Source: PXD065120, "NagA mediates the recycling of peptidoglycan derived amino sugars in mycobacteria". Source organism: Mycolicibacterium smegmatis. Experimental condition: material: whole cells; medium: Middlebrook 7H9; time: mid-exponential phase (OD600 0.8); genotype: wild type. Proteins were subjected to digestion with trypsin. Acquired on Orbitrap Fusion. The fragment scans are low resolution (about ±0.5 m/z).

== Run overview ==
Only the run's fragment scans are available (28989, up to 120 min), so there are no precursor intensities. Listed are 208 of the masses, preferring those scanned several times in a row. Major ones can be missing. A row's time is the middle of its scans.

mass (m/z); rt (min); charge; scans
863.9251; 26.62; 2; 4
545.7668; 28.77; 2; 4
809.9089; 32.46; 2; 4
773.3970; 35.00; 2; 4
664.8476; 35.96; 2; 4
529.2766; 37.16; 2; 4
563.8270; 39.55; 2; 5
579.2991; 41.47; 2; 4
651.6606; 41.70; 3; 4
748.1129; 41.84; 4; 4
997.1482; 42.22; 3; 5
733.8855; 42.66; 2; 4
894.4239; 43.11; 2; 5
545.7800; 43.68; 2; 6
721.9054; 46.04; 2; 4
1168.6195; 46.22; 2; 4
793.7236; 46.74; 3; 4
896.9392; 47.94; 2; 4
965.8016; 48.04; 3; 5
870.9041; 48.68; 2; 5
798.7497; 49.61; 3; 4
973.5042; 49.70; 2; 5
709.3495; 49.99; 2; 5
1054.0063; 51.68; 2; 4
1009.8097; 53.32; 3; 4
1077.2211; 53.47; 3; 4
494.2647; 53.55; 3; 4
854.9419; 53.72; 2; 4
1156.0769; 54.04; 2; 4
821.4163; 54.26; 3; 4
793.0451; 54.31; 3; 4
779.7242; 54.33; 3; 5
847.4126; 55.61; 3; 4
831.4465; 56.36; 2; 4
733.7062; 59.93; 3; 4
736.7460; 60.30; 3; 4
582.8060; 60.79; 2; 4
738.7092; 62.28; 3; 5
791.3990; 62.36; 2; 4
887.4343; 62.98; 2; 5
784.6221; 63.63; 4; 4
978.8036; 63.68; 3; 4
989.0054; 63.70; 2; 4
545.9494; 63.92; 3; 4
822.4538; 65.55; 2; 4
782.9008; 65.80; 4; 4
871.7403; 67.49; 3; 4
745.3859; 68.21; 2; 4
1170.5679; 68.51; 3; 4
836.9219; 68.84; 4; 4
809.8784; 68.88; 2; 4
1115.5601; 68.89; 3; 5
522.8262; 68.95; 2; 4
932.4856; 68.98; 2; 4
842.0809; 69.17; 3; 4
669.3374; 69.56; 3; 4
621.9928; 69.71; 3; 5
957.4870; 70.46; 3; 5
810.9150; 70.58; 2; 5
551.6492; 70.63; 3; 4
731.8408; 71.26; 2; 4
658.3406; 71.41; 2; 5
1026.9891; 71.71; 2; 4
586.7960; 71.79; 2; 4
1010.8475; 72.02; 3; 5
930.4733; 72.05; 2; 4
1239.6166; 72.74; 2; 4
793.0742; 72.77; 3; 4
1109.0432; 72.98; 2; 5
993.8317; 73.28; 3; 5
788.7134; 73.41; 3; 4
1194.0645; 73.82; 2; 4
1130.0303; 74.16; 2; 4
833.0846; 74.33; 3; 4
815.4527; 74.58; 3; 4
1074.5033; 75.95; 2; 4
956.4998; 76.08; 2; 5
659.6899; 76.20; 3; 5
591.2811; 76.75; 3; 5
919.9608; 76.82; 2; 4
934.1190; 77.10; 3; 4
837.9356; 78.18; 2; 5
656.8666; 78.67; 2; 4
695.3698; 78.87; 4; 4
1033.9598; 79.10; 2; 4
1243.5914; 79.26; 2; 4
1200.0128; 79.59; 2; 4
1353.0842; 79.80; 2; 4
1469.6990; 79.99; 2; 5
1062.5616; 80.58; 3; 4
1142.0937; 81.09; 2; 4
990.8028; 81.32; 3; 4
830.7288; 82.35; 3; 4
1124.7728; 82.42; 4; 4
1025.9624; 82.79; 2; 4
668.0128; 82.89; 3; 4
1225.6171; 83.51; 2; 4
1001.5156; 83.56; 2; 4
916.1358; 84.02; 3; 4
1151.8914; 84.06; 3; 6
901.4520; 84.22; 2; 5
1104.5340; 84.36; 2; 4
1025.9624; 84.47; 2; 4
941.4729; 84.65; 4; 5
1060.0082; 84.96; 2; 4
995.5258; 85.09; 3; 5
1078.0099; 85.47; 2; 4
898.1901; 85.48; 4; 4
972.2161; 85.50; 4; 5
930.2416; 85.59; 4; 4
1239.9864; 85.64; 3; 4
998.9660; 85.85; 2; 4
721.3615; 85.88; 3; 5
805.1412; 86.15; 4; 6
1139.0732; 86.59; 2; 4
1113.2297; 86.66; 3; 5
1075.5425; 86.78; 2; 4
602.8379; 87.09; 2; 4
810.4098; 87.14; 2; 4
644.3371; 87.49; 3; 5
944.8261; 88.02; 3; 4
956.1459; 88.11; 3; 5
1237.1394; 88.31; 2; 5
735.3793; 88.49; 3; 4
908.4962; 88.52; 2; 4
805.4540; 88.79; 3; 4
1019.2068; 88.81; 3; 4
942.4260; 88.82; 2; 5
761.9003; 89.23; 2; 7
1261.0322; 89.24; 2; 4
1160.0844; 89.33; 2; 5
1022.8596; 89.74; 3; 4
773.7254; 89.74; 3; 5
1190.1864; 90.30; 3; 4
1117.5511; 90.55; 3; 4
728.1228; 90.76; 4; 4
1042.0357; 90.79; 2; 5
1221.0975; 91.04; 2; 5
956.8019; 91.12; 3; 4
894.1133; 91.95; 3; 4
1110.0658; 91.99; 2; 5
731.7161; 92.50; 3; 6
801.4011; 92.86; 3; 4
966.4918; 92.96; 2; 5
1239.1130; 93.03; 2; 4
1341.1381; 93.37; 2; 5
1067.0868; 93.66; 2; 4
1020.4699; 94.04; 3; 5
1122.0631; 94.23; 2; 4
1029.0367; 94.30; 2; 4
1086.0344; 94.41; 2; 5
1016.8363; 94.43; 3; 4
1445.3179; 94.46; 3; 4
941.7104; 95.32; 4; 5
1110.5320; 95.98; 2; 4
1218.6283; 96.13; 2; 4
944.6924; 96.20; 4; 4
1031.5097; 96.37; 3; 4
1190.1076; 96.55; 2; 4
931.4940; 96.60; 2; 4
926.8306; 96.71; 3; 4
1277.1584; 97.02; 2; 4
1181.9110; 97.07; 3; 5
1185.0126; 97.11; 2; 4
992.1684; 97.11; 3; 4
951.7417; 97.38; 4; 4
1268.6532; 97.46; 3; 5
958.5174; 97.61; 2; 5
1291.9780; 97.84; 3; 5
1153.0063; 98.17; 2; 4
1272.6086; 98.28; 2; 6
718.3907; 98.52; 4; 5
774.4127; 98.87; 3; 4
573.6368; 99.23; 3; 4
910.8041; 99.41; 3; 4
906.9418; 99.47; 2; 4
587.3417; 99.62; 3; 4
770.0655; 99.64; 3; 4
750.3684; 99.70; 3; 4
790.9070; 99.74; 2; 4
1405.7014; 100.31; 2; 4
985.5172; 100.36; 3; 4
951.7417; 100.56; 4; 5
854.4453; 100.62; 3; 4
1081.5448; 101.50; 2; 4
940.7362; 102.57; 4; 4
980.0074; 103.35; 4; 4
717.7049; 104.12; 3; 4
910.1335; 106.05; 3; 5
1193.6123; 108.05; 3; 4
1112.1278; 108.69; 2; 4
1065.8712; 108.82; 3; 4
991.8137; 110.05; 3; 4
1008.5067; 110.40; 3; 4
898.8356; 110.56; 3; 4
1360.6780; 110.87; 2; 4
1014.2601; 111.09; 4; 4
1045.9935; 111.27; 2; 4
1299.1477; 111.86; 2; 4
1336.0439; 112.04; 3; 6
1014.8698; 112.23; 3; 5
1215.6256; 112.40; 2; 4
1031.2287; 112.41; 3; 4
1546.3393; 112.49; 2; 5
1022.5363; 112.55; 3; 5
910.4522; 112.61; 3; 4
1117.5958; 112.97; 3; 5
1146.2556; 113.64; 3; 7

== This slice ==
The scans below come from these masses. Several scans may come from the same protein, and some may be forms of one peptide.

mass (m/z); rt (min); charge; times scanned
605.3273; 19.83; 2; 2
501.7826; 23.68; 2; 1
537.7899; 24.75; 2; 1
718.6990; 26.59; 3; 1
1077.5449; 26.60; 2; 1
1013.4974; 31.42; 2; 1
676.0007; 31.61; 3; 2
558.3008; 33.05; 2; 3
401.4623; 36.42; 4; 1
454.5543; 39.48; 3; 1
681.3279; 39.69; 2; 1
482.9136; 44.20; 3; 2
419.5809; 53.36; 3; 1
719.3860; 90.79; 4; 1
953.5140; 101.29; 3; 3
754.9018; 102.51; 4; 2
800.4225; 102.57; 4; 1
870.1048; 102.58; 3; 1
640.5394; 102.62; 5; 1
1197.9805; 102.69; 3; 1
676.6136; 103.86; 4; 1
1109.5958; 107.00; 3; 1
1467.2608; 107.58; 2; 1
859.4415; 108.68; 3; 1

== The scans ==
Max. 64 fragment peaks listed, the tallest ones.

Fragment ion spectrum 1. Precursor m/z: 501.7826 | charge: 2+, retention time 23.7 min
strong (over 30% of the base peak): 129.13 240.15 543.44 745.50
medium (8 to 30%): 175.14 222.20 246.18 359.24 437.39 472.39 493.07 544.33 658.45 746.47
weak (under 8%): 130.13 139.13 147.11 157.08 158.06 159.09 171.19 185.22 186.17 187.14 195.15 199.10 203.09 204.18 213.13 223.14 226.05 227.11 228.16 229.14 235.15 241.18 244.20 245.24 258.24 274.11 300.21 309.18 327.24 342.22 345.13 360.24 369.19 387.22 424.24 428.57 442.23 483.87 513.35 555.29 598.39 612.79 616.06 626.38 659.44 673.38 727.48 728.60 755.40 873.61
Peptide candidates:
#1 EKSDALLAR (confident, 99%)
From: 3-hydroxyacyl-CoA dehydrogenase (MSMEG_5720, A0R465)
Fragment annotation: 157.08 -> y(1)-H2O; 175.14 -> y(1); 229.14 -> y(2)-NH3; 240.15 -> b(2)-H2O; 246.18 -> y(2); 258.24 -> b(2); 327.24 -> b(3)-H2O; 342.22 -> y(3)-NH3; 345.13 -> b(3); 359.24 -> y(3); 360.24 -> y(3) isotope; 437.39 -> y(8)(2+); 442.23 -> b(4)-H2O; 472.39 -> y(4); 493.07 -> p-H2O(2+); 513.35 -> b(5)-H2O; 543.44 -> y(5); 544.33 -> y(5) isotope; 626.38 -> b(6)-H2O; 658.45 -> y(6); 659.44 -> y(6) isotope; 727.48 -> y(7)-H2O; 728.60 -> y(7)-H2O isotope; 745.50 -> y(7); 746.47 -> y(7) isotope

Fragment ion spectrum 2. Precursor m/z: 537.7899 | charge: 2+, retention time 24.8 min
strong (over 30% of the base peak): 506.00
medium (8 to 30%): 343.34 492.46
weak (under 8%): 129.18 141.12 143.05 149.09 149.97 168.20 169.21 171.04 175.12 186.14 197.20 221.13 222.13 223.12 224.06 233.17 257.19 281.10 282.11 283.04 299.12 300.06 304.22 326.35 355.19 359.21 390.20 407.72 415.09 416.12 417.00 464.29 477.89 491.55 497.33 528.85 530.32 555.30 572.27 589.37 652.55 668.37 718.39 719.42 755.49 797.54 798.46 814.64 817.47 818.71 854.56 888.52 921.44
Peptide candidates:
#1 M(+15.99)IEIGRPSR (probable, 90%)
From: 3-hydroxyacyl-CoA dehydrogenase (MSMEG_5720, A0R465)
Fragment annotation: 175.12 -> y(1); 233.17 -> a(2); 343.34 -> y(6)(2+); 359.21 -> y(3); 390.20 -> b(3); 464.29 -> y(8)(2+); 497.33 -> y(4)-H2O; 528.85 -> p-H2O(2+); 555.30 -> y(5)-NH3; 668.37 -> y(6)-NH3; 797.54 -> y(7)-NH3; 798.46 -> y(7)-NH3 isotope

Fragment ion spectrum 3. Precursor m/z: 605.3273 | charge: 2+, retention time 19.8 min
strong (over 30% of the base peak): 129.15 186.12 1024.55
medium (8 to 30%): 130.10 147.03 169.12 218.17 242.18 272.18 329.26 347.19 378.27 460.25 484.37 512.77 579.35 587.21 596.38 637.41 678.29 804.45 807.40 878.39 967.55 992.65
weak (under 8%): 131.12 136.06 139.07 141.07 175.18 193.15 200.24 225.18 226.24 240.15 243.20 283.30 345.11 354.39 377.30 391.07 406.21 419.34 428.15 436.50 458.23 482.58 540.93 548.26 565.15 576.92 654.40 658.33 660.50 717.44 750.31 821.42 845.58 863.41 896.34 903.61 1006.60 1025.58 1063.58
Peptide candidates:
#1 GKGYSEKIEAK (confident, 99%)
From: 3-hydroxyacyl-CoA dehydrogenase (MSMEG_5720, A0R465)
Fragment annotation: 129.15 -> y(1)-H2O; 136.06 -> Y immonium; 147.03 -> y(1); 169.12 -> b(2)-NH3; 186.12 -> b(2); 200.24 -> y(2)-H2O; 218.17 -> y(2); 225.18 -> b(3)-H2O; 329.26 -> y(3)-H2O; 347.19 -> y(3); 378.27 -> a(4); 406.21 -> b(4); 460.25 -> y(4); 484.37 -> y(8)(2+); 512.77 -> y(9)(2+); 576.92 -> y(10)(2+); 596.38 -> p-H2O(2+); 717.44 -> y(6); 750.31 -> b(7); 804.45 -> y(7); 845.58 -> b(8)-H2O; 863.41 -> b(8); 967.55 -> y(8); 992.65 -> b(9); 1006.60 -> y(9)-H2O; 1024.55 -> y(9); 1025.58 -> y(9) isotope; 1063.58 -> b(10)

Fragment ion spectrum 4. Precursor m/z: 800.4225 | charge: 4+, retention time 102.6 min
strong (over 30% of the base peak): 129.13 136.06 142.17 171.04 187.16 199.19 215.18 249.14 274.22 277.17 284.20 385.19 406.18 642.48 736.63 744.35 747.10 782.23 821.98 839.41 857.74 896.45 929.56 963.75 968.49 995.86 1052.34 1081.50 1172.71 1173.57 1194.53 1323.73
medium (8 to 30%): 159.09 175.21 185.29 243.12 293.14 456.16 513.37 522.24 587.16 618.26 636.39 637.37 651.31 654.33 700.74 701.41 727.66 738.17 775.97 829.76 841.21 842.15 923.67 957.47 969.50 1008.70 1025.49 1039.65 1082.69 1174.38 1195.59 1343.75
Peptide candidates:
#1 ITPTADAADLKGVDFVIEAVFENQELKHK (probable, 90%)
From: 3-hydroxyacyl-CoA dehydrogenase (MSMEG_5720, A0R465)
Fragment annotation: 129.13 -> y(1)-H2O; 187.16 -> a(2); 215.18 -> b(2); 284.20 -> y(2); 513.37 -> y(8)(2+); 587.16 -> y(9)(2+); 636.39 -> y(5)-H2O or y(10)(2+); 654.33 -> y(5); 701.41 -> y(18)(3+); 736.63 -> y(12)(2+); 744.35 -> y(19)(3+); 782.23 -> y(6) or y(20)(3+); 896.45 -> y(7); 995.86 -> y(27)(3+); 1025.49 -> y(8); 1172.71 -> y(9); 1173.57 -> y(9) isotope

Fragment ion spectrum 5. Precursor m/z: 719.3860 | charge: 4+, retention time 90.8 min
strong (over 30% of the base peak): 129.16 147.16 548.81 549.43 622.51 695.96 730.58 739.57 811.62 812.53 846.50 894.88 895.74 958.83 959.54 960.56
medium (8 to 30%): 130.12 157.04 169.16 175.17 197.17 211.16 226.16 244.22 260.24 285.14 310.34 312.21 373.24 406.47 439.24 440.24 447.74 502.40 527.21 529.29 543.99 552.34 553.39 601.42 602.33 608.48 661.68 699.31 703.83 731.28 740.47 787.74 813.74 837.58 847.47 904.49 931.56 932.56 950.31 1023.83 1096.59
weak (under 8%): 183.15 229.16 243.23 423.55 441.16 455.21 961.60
Peptide candidates:
#1 RQEDFIGIHFFSPVDKM(+15.99)PLVEIIK (confident, 99%)
From: 3-hydroxyacyl-CoA dehydrogenase (MSMEG_5720, A0R465)
Fragment annotation: 129.16 -> a(1) or y(1)-H2O; 147.16 -> y(1); 243.23 -> y(2)-NH3; 260.24 -> y(2); 285.14 -> b(2); 373.24 -> y(3); 406.47 -> y(7)(2+); 502.40 -> y(4); 529.29 -> b(4); 543.99 -> y(9)(2+); 548.81 -> b(9)(2+); 601.42 -> y(5) or y(10)(2+); 622.51 -> b(10)(2+); 695.96 -> b(11)(2+); 730.58 -> b(12)-H2O(2+); 739.57 -> b(12)(2+); 811.62 -> y(7); 812.53 -> y(7) isotope; 837.58 -> b(14)(2+); 846.50 -> b(7); 847.47 -> b(7) isotope; 894.88 -> b(15)(2+); 931.56 -> a(8); 959.54 -> b(8); 960.56 -> b(8) isotope; 1096.59 -> b(9)

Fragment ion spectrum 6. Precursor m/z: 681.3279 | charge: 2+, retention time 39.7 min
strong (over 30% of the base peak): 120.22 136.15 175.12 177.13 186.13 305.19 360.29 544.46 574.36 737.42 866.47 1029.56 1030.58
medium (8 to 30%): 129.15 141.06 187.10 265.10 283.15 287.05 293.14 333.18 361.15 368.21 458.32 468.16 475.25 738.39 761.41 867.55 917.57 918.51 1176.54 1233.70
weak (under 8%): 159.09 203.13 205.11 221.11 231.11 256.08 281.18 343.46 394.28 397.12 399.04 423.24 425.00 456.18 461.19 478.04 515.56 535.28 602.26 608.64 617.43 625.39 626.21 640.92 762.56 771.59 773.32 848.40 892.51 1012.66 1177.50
Peptide candidates:
#1 GAGFYEYVDGKR (confident, 99%)
From: 3-hydroxyacyl-CoA dehydrogenase (MSMEG_5720, A0R465)
Fragment annotation: 120.22 -> F immonium; 129.15 -> b(2); 136.15 -> Y immonium; 175.12 -> y(1); 186.13 -> b(3); 305.19 -> a(4); 333.18 -> b(4); 360.29 -> y(3); 361.15 -> y(3) isotope; 458.32 -> y(4)-NH3; 468.16 -> a(5); 475.25 -> y(4); 574.36 -> y(5); 617.43 -> y(10)(2+); 625.39 -> b(6); 737.42 -> y(6); 738.39 -> y(6) isotope; 848.40 -> y(7)-H2O; 866.47 -> y(7); 867.55 -> y(7) isotope; 1029.56 -> y(8); 1030.58 -> y(8) isotope; 1176.54 -> y(9); 1177.50 -> y(9) isotope; 1233.70 -> y(10)

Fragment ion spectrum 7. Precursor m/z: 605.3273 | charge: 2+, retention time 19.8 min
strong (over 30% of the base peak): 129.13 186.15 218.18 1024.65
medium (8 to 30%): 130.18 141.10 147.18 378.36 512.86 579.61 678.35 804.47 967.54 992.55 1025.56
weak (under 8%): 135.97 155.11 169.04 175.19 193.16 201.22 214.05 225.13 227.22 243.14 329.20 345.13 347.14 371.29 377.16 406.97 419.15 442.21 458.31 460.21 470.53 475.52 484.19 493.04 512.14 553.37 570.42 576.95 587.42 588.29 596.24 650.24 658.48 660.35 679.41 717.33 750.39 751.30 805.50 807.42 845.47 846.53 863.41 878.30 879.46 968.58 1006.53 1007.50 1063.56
Same precursor as scan 3 and at about the same time. The peaks in common include scan 3's y(1), y(2), y(3), y(4), y(7), y(8), y(9) and y(9)(2+).
Peptide candidates:
#1 GKGYSEKIEAK (confident, 99%)
From: 3-hydroxyacyl-CoA dehydrogenase (MSMEG_5720, A0R465)
Fragment annotation: 129.13 -> y(1)-H2O; 147.18 -> y(1); 169.04 -> b(2)-NH3; 186.15 -> b(2); 201.22 -> y(2)-NH3; 218.18 -> y(2); 225.13 -> b(3)-H2O; 243.14 -> b(3); 329.20 -> y(3)-H2O; 347.14 -> y(3); 378.36 -> a(4); 442.21 -> y(4)-H2O; 460.21 -> y(4); 512.86 -> y(9)(2+); 570.42 -> y(5)-H2O; 750.39 -> b(7); 751.30 -> b(7) isotope; 804.47 -> y(7); 805.50 -> y(7) isotope; 845.47 -> b(8)-H2O; 863.41 -> b(8); 967.54 -> y(8); 968.58 -> y(8) isotope; 992.55 -> b(9); 1006.53 -> y(9)-H2O; 1024.65 -> y(9); 1025.56 -> y(9) isotope; 1063.56 -> b(10)

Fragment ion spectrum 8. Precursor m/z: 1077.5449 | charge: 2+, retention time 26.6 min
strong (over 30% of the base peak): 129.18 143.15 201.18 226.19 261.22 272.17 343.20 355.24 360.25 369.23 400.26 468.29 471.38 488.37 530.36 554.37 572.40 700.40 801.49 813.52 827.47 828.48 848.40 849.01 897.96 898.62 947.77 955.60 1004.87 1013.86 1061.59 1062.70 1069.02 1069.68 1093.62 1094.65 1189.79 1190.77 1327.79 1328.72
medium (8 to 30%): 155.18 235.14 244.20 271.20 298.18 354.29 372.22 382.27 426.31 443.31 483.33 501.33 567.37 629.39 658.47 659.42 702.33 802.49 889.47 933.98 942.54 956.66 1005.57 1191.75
Peptide candidates:
#1 KAAEATGATYEPHPAEAVVNK (confident, 99%)
From: 3-hydroxyacyl-CoA dehydrogenase (MSMEG_5720, A0R465)
Fragment annotation: 129.18 -> y(1)-H2O; 244.20 -> y(2)-NH3; 261.22 -> y(2); 271.20 -> b(3); 360.25 -> y(3); 372.22 -> a(4); 382.27 -> b(4)-H2O; 400.26 -> b(4); 443.31 -> a(5); 471.38 -> b(5); 530.36 -> y(5); 554.37 -> b(6)-H2O; 572.40 -> b(6); 629.39 -> b(7); 659.42 -> y(6); 700.40 -> b(8); 801.49 -> b(9); 802.49 -> b(9) isotope; 827.47 -> y(8); 828.48 -> y(8) isotope; 897.96 -> b(18)(2+); 942.54 -> y(18)(2+); 1013.86 -> y(20)(2+); 1061.59 -> y(10); 1062.70 -> y(10) isotope; 1093.62 -> b(11); 1327.79 -> b(13); 1328.72 -> b(13) isotope

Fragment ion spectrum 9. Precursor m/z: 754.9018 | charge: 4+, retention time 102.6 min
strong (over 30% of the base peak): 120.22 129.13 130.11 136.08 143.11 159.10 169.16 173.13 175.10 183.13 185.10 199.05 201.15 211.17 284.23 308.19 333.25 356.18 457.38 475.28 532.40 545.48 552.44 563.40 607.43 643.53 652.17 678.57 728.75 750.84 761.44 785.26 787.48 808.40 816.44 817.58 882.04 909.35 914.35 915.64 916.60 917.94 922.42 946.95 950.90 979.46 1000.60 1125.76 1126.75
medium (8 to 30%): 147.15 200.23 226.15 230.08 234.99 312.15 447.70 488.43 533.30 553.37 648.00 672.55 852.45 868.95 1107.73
Peptide candidates:
#1 QEDFIGIHFFSPVDKMPLVEIIKGEK (probable, 90%)
From: 3-hydroxyacyl-CoA dehydrogenase (MSMEG_5720, A0R465)
Fragment annotation: 120.22 -> F immonium; 129.13 -> y(1)-H2O; 147.15 -> y(1); 230.08 -> a(2); 333.25 -> y(3); 672.55 -> b(6)-H2O; 816.44 -> y(7); 915.64 -> y(8); 916.60 -> y(8) isotope; 946.95 -> b(16)(2+); 1107.73 -> y(19)(2+) or y(10)-H2O; 1125.76 -> y(10); 1126.75 -> y(10) isotope

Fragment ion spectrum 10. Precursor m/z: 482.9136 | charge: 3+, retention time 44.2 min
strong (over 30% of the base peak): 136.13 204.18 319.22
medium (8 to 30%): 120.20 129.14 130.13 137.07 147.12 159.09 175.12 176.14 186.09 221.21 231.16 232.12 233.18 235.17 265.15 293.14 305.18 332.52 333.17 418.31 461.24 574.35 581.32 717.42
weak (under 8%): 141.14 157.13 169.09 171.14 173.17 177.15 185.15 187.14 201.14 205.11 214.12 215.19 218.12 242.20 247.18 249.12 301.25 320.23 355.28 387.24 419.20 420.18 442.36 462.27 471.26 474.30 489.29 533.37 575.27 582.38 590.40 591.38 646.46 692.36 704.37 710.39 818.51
Peptide candidates:
#1 LKGAGFYEYVDGK (confident, 99%)
From: 3-hydroxyacyl-CoA dehydrogenase (MSMEG_5720, A0R465)
Fragment annotation: 120.20 -> F immonium; 129.14 -> y(1)-H2O; 136.13 -> Y immonium; 147.12 -> y(1); 186.09 -> y(2)-H2O or b(4)(2+); 204.18 -> y(2); 242.20 -> b(2); 301.25 -> y(3)-H2O; 319.22 -> y(3); 418.31 -> y(4); 419.20 -> y(4) isotope; 574.35 -> b(6); 575.27 -> b(6) isotope; 581.32 -> y(5); 582.38 -> y(5) isotope; 692.36 -> y(6)-H2O; 710.39 -> y(6)

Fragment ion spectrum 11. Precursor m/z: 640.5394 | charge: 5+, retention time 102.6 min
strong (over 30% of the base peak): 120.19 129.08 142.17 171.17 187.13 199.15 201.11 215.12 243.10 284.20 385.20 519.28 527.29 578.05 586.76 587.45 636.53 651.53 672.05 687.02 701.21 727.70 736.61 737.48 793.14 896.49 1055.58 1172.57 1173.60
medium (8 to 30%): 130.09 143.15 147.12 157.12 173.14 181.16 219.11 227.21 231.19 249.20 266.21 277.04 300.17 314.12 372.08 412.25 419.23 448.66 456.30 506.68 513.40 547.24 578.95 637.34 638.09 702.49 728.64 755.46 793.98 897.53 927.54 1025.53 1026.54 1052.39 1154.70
Same neutral mass as scan 4, in a different charge state and at about the same time. Shared peaks include scan 4's b(2), y(2), y(7), y(8), y(8)(2+), y(9), y(9)(2+) and y(12)(2+).
Peptide candidates:
#1 ITPTADAADLKGVDFVIEAVFENQELKHK (confident, 99%)
From: 3-hydroxyacyl-CoA dehydrogenase (MSMEG_5720, A0R465)
Fragment annotation: 120.19 -> F immonium; 129.08 -> y(1)-H2O; 147.12 -> y(1); 187.13 -> a(2); 215.12 -> b(2); 266.21 -> y(2)-H2O; 284.20 -> y(2); 412.25 -> y(3); 456.30 -> a(5); 513.40 -> y(8)(2+); 578.05 -> b(12)(2+); 586.76 -> y(9)(2+); 672.05 -> y(11)(2+); 736.61 -> y(12)(2+); 793.14 -> y(13)(2+); 896.49 -> y(7); 897.53 -> y(7) isotope; 1025.53 -> y(8); 1154.70 -> b(12); 1172.57 -> y(9); 1173.60 -> y(9) isotope

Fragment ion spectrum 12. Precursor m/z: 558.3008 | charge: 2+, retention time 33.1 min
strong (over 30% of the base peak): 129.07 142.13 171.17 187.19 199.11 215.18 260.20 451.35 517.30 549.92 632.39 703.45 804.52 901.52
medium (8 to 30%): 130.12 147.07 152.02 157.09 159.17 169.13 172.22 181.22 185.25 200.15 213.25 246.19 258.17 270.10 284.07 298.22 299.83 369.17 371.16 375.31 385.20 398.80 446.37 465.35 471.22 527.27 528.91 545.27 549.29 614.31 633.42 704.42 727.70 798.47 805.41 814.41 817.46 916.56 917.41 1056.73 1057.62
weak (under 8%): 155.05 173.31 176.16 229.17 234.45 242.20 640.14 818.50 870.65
Peptide candidates:
#1 ITPTADAADLK (confident, 99%)
From: 3-hydroxyacyl-CoA dehydrogenase (MSMEG_5720, A0R465)
Fragment annotation: 129.07 -> y(1)-H2O; 147.07 -> y(1); 187.19 -> a(2); 215.18 -> b(2); 242.20 -> y(2)-H2O; 260.20 -> y(2); 375.31 -> y(3); 385.20 -> a(4); 446.37 -> y(4); 451.35 -> y(9)(2+); 517.30 -> y(5); 549.29 -> p-H2O(2+); 632.39 -> y(6); 633.42 -> y(6) isotope; 703.45 -> y(7); 704.42 -> y(7) isotope; 804.52 -> y(8); 805.41 -> y(8) isotope; 901.52 -> y(9)

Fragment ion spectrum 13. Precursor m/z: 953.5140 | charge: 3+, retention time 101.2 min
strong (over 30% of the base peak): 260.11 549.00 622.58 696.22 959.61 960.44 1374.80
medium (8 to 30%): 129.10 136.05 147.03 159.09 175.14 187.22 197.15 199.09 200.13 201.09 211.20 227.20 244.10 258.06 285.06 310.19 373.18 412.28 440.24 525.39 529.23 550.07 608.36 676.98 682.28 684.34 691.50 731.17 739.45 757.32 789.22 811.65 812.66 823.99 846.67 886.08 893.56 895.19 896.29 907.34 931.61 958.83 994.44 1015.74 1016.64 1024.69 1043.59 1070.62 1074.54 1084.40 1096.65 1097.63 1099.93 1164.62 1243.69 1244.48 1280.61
Compared with scan 5, this peptide measures about 15.99 Da lighter. The peaks in common include scan 5's b(10)(2+), b(11)(2+), b(12)(2+), b(15)(2+), y(1), y(2), y(3) and y(7).
Peptide candidates:
#1 RQEDFIGIHFFSPVDKMPLVEIIK (confident, 99%)
From: 3-hydroxyacyl-CoA dehydrogenase (MSMEG_5720, A0R465)
Fragment annotation: 129.10 -> a(1) or y(1)-H2O; 147.03 -> y(1); 187.22 -> y(3)(2+); 260.11 -> y(2); 285.06 -> b(2); 373.18 -> y(3); 529.23 -> b(4); 549.00 -> b(9)(2+); 622.58 -> b(10)(2+); 691.50 -> y(12)(2+); 696.22 -> b(11)(2+); 739.45 -> b(12)(2+); 789.22 -> b(6); 811.65 -> y(7); 886.08 -> b(15)-H2O(2+); 895.19 -> b(15)(2+); 959.61 -> b(8); 960.44 -> b(8) isotope; 1015.74 -> b(17)-H2O(2+); 1024.69 -> b(17)(2+); 1070.62 -> y(9); 1096.65 -> b(9); 1097.63 -> b(9) isotope; 1243.69 -> b(10) or b(21)(2+)

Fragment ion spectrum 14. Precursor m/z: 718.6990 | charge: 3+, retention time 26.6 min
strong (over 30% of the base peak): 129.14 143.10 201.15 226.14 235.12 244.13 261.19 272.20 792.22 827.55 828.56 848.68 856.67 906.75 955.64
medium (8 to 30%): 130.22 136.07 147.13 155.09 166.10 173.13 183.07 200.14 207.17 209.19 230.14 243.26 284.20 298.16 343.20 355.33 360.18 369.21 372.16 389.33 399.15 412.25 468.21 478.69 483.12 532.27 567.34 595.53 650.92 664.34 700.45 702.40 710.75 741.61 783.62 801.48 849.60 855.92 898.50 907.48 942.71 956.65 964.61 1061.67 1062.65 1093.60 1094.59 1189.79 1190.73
Same neutral mass as scan 8, at another charge and at about the same time. The peaks in common include that scan's b(8), b(9), b(11), y(2), y(3), y(8), y(10) and y(18)(2+).
Peptide candidates:
#1 KAAEATGATYEPHPAEAVVNK (confident, 99%)
From: 3-hydroxyacyl-CoA dehydrogenase (MSMEG_5720, A0R465)
Fragment annotation: 129.14 -> y(1)-H2O; 136.07 -> Y immonium; 147.13 -> y(1); 200.14 -> b(2); 243.26 -> a(3) or y(2)-H2O; 261.19 -> y(2); 360.18 -> y(3); 483.12 -> b(10)(2+) or y(9)(2+); 700.45 -> b(8); 792.22 -> y(15)(2+); 801.48 -> b(9); 827.55 -> y(8); 828.56 -> y(8) isotope; 848.68 -> b(17)(2+); 942.71 -> y(18)(2+); 964.61 -> y(9); 1061.67 -> y(10); 1093.60 -> b(11); 1094.59 -> b(11) isotope; 1190.73 -> y(11) or b(12)

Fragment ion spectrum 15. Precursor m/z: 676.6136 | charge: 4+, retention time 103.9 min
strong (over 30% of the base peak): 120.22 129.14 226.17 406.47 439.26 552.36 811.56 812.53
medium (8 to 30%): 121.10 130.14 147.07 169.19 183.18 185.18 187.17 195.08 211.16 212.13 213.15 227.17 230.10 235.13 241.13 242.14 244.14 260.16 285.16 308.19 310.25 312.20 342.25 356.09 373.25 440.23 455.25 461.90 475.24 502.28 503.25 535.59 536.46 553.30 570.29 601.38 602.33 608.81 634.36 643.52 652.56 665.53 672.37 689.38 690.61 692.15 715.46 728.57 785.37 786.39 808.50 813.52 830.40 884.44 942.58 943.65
Peptide candidates:
#1 QEDFIGIHFFSPVDKMPLVEIIK isolated at M+1 (probable, 95%)
From: 3-hydroxyacyl-CoA dehydrogenase (MSMEG_5720, A0R465)
Fragment annotation: 120.22 -> F immonium; 129.14 -> y(1)-H2O; 147.07 -> y(1); 187.17 -> y(3)(2+) or b(3)(2+); 230.10 -> a(2); 260.16 -> y(2); 373.25 -> y(3) or b(3); 406.47 -> y(7)(2+); 502.28 -> y(4); 601.38 -> y(5); 785.37 -> b(7)-H2O; 786.39 -> b(7)-H2O isotope; 811.56 -> y(7); 812.53 -> y(7) isotope; 942.58 -> y(8); 943.65 -> y(8) isotope

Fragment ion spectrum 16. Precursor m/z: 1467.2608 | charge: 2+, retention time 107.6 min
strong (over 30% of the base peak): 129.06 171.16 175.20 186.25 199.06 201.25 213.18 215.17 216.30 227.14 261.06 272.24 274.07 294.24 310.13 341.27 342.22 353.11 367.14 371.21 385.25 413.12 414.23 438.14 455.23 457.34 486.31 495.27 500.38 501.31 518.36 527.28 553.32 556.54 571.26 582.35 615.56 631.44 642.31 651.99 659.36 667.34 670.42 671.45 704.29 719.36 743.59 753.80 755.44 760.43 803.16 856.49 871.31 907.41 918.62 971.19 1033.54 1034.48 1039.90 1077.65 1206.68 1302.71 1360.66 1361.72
Compared with scan 11, the neutral mass is about 265.15 Da lighter. The peaks in common include that scan's b(2). Moved by the same mass: scan 11's y(7) to 631.44 (y(5) here), y(8) to 760.43 (y(6) here), y(9) to 907.41 (y(7) here).
Peptide candidates:
#1 ITPTADAADLKGVDFVIEAVFENQELK (probable, 90%)
From: 3-hydroxyacyl-CoA dehydrogenase (MSMEG_5720, A0R465)
Fragment annotation: 129.06 -> y(1)-H2O; 215.17 -> b(2); 294.24 -> b(3)-H2O; 413.12 -> b(4); 631.44 -> y(5); 670.42 -> b(7); 760.43 -> y(6); 856.49 -> b(9); 907.41 -> y(7); 1077.65 -> y(9); 1206.68 -> y(10)

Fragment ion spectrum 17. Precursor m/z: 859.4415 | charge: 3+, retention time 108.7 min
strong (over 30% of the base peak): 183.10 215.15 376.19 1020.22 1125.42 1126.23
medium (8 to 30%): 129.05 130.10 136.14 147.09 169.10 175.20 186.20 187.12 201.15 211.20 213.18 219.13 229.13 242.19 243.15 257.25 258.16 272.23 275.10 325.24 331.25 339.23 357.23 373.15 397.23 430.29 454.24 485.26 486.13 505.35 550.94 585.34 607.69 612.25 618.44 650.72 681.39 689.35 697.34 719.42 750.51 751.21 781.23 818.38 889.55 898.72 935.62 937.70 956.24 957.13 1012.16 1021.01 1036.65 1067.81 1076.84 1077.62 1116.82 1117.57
Peptide candidates:
#1 VDIPLQDMIDRMLFAEALETQK (confident, 99%)
From: 3-hydroxyacyl-CoA dehydrogenase (MSMEG_5720, A0R465)
Fragment annotation: 147.09 -> y(1); 187.12 -> a(2); 215.15 -> b(2); 257.25 -> y(2)-H2O; 258.16 -> y(2)-NH3; 275.10 -> y(2); 376.19 -> y(3); 505.35 -> y(4); 618.44 -> y(5); 689.35 -> y(6); 781.23 -> b(7); 818.38 -> y(7); 889.55 -> y(8); 898.72 -> y(15)(2+); 935.62 -> b(16)-H2O(2+); 956.24 -> y(16)(2+); 1020.22 -> y(17)(2+); 1036.65 -> y(9) or b(18)(2+); 1076.84 -> y(18)(2+); 1125.42 -> y(19)(2+)

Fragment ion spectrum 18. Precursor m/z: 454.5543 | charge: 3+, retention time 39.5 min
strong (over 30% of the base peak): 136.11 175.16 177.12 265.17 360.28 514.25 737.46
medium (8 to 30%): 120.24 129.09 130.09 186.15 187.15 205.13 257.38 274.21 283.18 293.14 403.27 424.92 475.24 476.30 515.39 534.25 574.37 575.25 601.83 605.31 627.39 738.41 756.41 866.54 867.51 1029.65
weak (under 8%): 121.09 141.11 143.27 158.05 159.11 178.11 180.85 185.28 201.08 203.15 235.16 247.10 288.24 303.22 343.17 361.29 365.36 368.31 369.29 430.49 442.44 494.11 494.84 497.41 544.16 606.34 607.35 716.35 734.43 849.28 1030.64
Same neutral mass as scan 6, at another charge and at about the same time. Shared peaks include that scan's b(3), y(1), y(3), y(4), y(5), y(6), y(7) and y(8).
Peptide candidates:
#1 GAGFYEYVDGKR (confident, 99%)
From: 3-hydroxyacyl-CoA dehydrogenase (MSMEG_5720, A0R465)
Fragment annotation: 120.24 -> F immonium; 129.09 -> b(2); 136.11 -> Y immonium; 175.16 -> y(1); 180.85 -> y(3)(2+); 186.15 -> b(3); 303.22 -> y(2); 360.28 -> y(3); 361.29 -> y(3) isotope; 369.29 -> y(6)(2+); 424.92 -> y(7)-H2O(2+); 475.24 -> y(4); 476.30 -> y(4) isotope; 574.37 -> y(5); 575.25 -> y(5) isotope; 737.46 -> y(6); 738.41 -> y(6) isotope; 866.54 -> y(7); 867.51 -> y(7) isotope; 1029.65 -> y(8); 1030.64 -> y(8) isotope

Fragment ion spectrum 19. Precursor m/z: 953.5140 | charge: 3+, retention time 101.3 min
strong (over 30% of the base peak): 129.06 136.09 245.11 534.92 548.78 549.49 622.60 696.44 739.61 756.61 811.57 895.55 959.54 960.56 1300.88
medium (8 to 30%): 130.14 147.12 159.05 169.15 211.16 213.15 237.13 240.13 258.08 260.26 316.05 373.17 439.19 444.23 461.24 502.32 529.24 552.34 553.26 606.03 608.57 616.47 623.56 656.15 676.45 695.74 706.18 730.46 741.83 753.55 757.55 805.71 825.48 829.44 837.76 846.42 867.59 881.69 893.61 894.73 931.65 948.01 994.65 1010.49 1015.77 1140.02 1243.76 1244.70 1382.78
Same precursor as scan 13 and at about the same time. The peaks in common include scan 13's b(8), b(9)(2+), b(10)(2+), b(12)(2+), y(1), y(2), y(3) and y(7).
Peptide candidates:
#1 RQEDFIGIHFFSPVDKMPLVEIIK (confident, 99%)
From: 3-hydroxyacyl-CoA dehydrogenase (MSMEG_5720, A0R465)
Fragment annotation: 129.06 -> a(1) or y(1)-H2O; 147.12 -> y(1); 260.26 -> y(2); 373.17 -> y(3); 502.32 -> y(4); 529.24 -> b(4); 548.78 -> b(9)(2+); 622.60 -> b(10)(2+); 676.45 -> b(5); 730.46 -> b(12)-H2O(2+); 739.61 -> b(12)(2+); 753.55 -> b(19)(3+); 811.57 -> y(7); 837.76 -> b(14)(2+); 846.42 -> b(7); 959.54 -> b(8); 960.56 -> b(8) isotope; 1243.76 -> b(21)(2+) or b(10)

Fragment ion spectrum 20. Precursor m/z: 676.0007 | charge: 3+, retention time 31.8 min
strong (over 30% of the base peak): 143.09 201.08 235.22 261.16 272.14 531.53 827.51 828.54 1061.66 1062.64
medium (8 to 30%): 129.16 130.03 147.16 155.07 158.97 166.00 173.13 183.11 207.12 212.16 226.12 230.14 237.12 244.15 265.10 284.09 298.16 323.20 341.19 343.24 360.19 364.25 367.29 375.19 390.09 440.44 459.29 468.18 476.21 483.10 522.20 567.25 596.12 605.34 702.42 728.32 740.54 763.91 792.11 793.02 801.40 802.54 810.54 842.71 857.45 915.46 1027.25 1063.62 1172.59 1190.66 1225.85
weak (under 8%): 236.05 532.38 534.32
Compared with scan 14, the neutral mass is about 128.09 Da lighter. Shared peaks include that scan's y(1), y(2), y(3), y(8), y(10) and y(15)(2+).
Peptide candidates:
#1 AAEATGATYEPHPAEAVVNK (confident, 99%)
From: 3-hydroxyacyl-CoA dehydrogenase (MSMEG_5720, A0R465)
Fragment annotation: 129.16 -> y(1)-H2O; 143.09 -> b(2); 147.16 -> y(1); 230.14 -> y(4)(2+); 244.15 -> a(3) or y(2)-NH3; 261.16 -> y(2); 272.14 -> b(3); 343.24 -> b(4) or y(3)-NH3; 360.19 -> y(3); 459.29 -> y(4); 531.53 -> y(10)(2+); 596.12 -> y(11)(2+); 792.11 -> y(15)(2+); 827.51 -> y(8); 828.54 -> y(8) isotope; 842.71 -> y(16)(2+); 1061.66 -> y(10); 1062.64 -> y(10) isotope; 1172.59 -> y(11)-H2O; 1190.66 -> y(11)

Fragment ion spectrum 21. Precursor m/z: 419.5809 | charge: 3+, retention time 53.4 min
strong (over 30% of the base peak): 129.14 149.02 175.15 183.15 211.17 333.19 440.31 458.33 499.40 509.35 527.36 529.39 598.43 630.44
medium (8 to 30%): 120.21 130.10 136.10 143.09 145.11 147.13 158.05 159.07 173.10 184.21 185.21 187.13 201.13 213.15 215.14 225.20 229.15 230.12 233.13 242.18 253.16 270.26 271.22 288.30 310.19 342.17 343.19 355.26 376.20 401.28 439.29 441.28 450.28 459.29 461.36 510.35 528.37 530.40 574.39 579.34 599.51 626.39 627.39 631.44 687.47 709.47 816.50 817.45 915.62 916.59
Compared with scan 9, this peptide measures about 1759.86 Da lighter. Shared peaks include that scan's y(1), y(3), y(7) and y(8).
Peptide candidates:
#1 MPLVEIIKGEK (confident, 99%)
From: 3-hydroxyacyl-CoA dehydrogenase (MSMEG_5720, A0R465)
Fragment annotation: 129.14 -> y(1)-H2O; 147.13 -> y(1); 201.13 -> a(2); 229.15 -> b(2); 333.19 -> y(3); 342.17 -> b(3) or b(6)(2+); 458.33 -> y(8)(2+); 461.36 -> y(4); 574.39 -> y(5); 687.47 -> y(6); 816.50 -> y(7); 817.45 -> y(7) isotope; 915.62 -> y(8); 916.59 -> y(8) isotope

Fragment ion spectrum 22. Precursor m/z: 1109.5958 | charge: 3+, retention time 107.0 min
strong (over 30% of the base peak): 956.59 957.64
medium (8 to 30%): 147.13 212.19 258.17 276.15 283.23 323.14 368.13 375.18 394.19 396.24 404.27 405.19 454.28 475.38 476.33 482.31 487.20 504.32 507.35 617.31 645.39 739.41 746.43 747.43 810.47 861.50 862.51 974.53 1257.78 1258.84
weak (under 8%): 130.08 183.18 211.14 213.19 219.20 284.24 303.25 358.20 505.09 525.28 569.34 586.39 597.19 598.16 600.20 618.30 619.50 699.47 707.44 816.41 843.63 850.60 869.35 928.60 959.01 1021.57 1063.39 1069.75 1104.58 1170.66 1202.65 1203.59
Peptide candidates:
#1 VFQEIEDIVEPNAILGSNTSTLPITGLATGVK (confident, 99%)
From: 3-hydroxyacyl-CoA dehydrogenase (MSMEG_5720, A0R465)
Fragment annotation: 130.08 -> y(1)-NH3; 147.13 -> y(1); 219.20 -> a(2); 303.25 -> y(3); 323.14 -> y(7)(2+); 358.20 -> b(3)-NH3; 375.18 -> b(3); 404.27 -> y(4); 475.38 -> y(5); 487.20 -> b(4)-NH3; 504.32 -> b(4); 617.31 -> b(5); 618.30 -> b(5) isotope; 645.39 -> y(7); 746.43 -> y(8) or b(6); 861.50 -> b(7); 862.51 -> b(7) isotope; 956.59 -> y(10); 974.53 -> b(8); 1063.39 -> y(22)(2+); 1069.75 -> y(11); 1170.66 -> y(12); 1202.65 -> b(10); 1257.78 -> y(13); 1258.84 -> y(13) isotope

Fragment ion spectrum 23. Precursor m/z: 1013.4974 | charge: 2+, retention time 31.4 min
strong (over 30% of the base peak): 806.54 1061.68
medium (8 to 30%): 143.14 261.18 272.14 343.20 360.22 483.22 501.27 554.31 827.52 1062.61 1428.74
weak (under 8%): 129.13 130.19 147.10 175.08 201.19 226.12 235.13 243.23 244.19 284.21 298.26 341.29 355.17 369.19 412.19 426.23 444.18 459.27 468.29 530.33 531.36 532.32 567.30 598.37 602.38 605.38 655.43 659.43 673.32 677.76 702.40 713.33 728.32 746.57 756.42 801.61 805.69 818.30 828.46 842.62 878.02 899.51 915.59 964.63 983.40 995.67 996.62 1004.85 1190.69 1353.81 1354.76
Same neutral mass as scan 20, at another charge and at about the same time. The peaks in common include scan 20's y(2), y(3), y(4), y(8), y(10), y(10)(2+), y(11) and y(16)(2+).
Peptide candidates:
#1 AAEATGATYEPHPAEAVVNK (confident, 99%)
From: 3-hydroxyacyl-CoA dehydrogenase (MSMEG_5720, A0R465)
Fragment annotation: 129.13 -> y(1)-H2O; 143.14 -> b(2); 147.10 -> y(1); 243.23 -> y(2)-H2O; 261.18 -> y(2); 272.14 -> b(3); 343.20 -> b(4); 360.22 -> y(3); 426.23 -> b(5)-H2O; 444.18 -> b(5); 459.27 -> y(4); 483.22 -> b(6)-H2O; 501.27 -> b(6); 530.33 -> y(5); 531.36 -> y(10)(2+); 554.31 -> b(7)-H2O; 655.43 -> b(8)-H2O; 659.43 -> y(6); 673.32 -> b(8); 827.52 -> y(8); 828.46 -> y(8) isotope; 842.62 -> y(16)(2+); 878.02 -> y(17)(2+); 964.63 -> y(9); 1061.68 -> y(10); 1190.69 -> y(11); 1353.81 -> y(12); 1354.76 -> y(12) isotope

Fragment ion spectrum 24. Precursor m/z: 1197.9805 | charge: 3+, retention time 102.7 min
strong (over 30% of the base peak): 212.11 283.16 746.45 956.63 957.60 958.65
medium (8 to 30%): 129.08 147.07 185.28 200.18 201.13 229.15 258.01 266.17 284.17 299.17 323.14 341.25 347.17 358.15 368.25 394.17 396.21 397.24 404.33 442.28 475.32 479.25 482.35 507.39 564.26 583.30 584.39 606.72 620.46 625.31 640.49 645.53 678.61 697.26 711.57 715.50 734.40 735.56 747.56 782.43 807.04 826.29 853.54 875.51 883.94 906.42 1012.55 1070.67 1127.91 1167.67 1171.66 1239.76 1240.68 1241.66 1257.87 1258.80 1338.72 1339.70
Against scan 22, the neutral mass is about 265.15 Da heavier. The peaks in common include scan 22's y(1), y(4), y(5), y(7), y(10) and y(13). Moved by the same mass: that scan's b(3) to 640.49 (b(5) here).
Peptide candidates:
#1 HKVFQEIEDIVEPNAILGSNTSTLPITGLATGVK (probable, 90%)
From: 3-hydroxyacyl-CoA dehydrogenase (MSMEG_5720, A0R465)
Fragment annotation: 147.07 -> y(1); 229.15 -> y(2)-NH3; 266.17 -> b(2); 347.17 -> b(3)-H2O; 404.33 -> y(4); 475.32 -> y(5); 620.46 -> b(10)(2+); 640.49 -> b(5); 645.53 -> y(7); 734.40 -> b(12)(2+); 746.45 -> y(8); 747.56 -> y(8) isotope; 875.51 -> b(15)(2+); 956.63 -> y(10); 1127.91 -> y(23)(2+); 1239.76 -> b(10) or y(13)-H2O; 1257.87 -> y(13); 1338.72 -> b(11); 1339.70 -> b(11) isotope

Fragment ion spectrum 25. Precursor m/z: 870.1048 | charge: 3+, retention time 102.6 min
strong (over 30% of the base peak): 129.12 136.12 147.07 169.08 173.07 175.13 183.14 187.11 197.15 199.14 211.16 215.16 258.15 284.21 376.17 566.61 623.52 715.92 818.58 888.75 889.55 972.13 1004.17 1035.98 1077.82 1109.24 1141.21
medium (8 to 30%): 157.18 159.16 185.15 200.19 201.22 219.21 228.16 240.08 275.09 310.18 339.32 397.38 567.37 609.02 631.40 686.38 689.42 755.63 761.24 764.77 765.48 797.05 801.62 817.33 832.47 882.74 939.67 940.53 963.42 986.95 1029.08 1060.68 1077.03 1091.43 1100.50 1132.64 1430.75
Against scan 17, the neutral mass is about 31.99 Da heavier. The peaks in common include that scan's b(2), y(1), y(2), y(3), y(6) and y(7). Moved by the same mass, divided by the ion's charge: scan 17's y(16)(2+) to 972.13, y(17)(2+) to 1035.98, y(19)(2+) to 1141.21.
Peptide candidates:
#1 VDIPLQDM(+15.99)IDRM(+15.99)LFAEALETQK (probable, 90%)
From: 3-hydroxyacyl-CoA dehydrogenase (MSMEG_5720, A0R465)
Fragment annotation: 129.12 -> y(1)-H2O; 147.07 -> y(1); 187.11 -> a(2); 197.15 -> b(2)-H2O; 215.16 -> b(2); 275.09 -> y(2); 376.17 -> y(3); 689.42 -> y(6); 761.24 -> y(19)(3+); 818.58 -> y(7); 972.13 -> y(16)(2+); 986.95 -> b(17)-H2O(2+); 1035.98 -> y(17)(2+); 1141.21 -> y(19)(2+)

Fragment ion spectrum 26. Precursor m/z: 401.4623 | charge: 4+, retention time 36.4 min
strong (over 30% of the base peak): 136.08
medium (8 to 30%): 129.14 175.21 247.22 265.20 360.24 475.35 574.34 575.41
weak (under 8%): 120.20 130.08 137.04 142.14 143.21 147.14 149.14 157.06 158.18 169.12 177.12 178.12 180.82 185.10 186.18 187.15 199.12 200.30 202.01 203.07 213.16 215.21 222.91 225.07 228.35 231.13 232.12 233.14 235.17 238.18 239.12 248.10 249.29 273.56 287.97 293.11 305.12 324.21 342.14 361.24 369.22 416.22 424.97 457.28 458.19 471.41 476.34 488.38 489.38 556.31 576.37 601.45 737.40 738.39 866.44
Against scan 6, this peptide measures about 241.18 Da heavier. The peaks in common include that scan's y(1), y(3) and y(4).
Peptide candidates:
#1 LKGAGFYEYVDGKR (probable, 90%)
From: 3-hydroxyacyl-CoA dehydrogenase (MSMEG_5720, A0R465)
Fragment annotation: 136.08 -> Y immonium; 175.21 -> y(1); 360.24 -> y(3); 361.24 -> y(3) isotope; 457.28 -> y(4)-H2O; 475.35 -> y(4); 476.34 -> y(4) isotope; 574.34 -> y(5) or b(6)

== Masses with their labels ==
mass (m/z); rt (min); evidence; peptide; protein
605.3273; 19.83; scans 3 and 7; GKGYSEKIEAK; 3-hydroxyacyl-CoA dehydrogenase (A0R465)
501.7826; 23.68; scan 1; EKSDALLAR; 3-hydroxyacyl-CoA dehydrogenase (A0R465)
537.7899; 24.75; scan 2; M(+15.99)IEIGRPSR; 3-hydroxyacyl-CoA dehydrogenase (A0R465)
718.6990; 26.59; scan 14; KAAEATGATYEPHPAEAVVNK; 3-hydroxyacyl-CoA dehydrogenase (A0R465)
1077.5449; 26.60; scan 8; KAAEATGATYEPHPAEAVVNK; 3-hydroxyacyl-CoA dehydrogenase (A0R465)
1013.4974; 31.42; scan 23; AAEATGATYEPHPAEAVVNK; 3-hydroxyacyl-CoA dehydrogenase (A0R465)
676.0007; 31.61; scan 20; AAEATGATYEPHPAEAVVNK; 3-hydroxyacyl-CoA dehydrogenase (A0R465)
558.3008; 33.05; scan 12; ITPTADAADLK; 3-hydroxyacyl-CoA dehydrogenase (A0R465)
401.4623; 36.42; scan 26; LKGAGFYEYVDGKR; 3-hydroxyacyl-CoA dehydrogenase (A0R465)
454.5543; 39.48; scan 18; GAGFYEYVDGKR; 3-hydroxyacyl-CoA dehydrogenase (A0R465)
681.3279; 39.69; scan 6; GAGFYEYVDGKR; 3-hydroxyacyl-CoA dehydrogenase (A0R465)
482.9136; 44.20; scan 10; LKGAGFYEYVDGK; 3-hydroxyacyl-CoA dehydrogenase (A0R465)
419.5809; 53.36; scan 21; MPLVEIIKGEK; 3-hydroxyacyl-CoA dehydrogenase (A0R465)
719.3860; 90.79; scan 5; RQEDFIGIHFFSPVDKM(+15.99)PLVEIIK; 3-hydroxyacyl-CoA dehydrogenase (A0R465)
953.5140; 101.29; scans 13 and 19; RQEDFIGIHFFSPVDKMPLVEIIK; 3-hydroxyacyl-CoA dehydrogenase (A0R465)
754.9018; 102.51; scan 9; QEDFIGIHFFSPVDKMPLVEIIKGEK; 3-hydroxyacyl-CoA dehydrogenase (A0R465)
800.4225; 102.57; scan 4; ITPTADAADLKGVDFVIEAVFENQELKHK; 3-hydroxyacyl-CoA dehydrogenase (A0R465)
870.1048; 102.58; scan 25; VDIPLQDM(+15.99)IDRM(+15.99)LFAEALETQK; 3-hydroxyacyl-CoA dehydrogenase (A0R465)
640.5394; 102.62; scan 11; ITPTADAADLKGVDFVIEAVFENQELKHK; 3-hydroxyacyl-CoA dehydrogenase (A0R465)
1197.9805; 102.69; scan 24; HKVFQEIEDIVEPNAILGSNTSTLPITGLATGVK; 3-hydroxyacyl-CoA dehydrogenase (A0R465)
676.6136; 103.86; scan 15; QEDFIGIHFFSPVDKMPLVEIIK isolated at M+1; 3-hydroxyacyl-CoA dehydrogenase (A0R465)
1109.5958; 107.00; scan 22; VFQEIEDIVEPNAILGSNTSTLPITGLATGVK; 3-hydroxyacyl-CoA dehydrogenase (A0R465)
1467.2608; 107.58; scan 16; ITPTADAADLKGVDFVIEAVFENQELK; 3-hydroxyacyl-CoA dehydrogenase (A0R465)
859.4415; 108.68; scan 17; VDIPLQDMIDRMLFAEALETQK; 3-hydroxyacyl-CoA dehydrogenase (A0R465)

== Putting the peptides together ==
- Scans 1, 2, 3, 4, 5, 6, 7, 8, 9, 10, 11, 12, 13, 14, 15, 16, 17, 18, 19, 20, 21, 22, 23, 24, 25 and 26: 18 peptides of 3-hydroxyacyl-CoA dehydrogenase (MSMEG_5720, A0R465). These scans cover residues 364-374, 384-480, 569-612 and 628-649 of its 720 residues.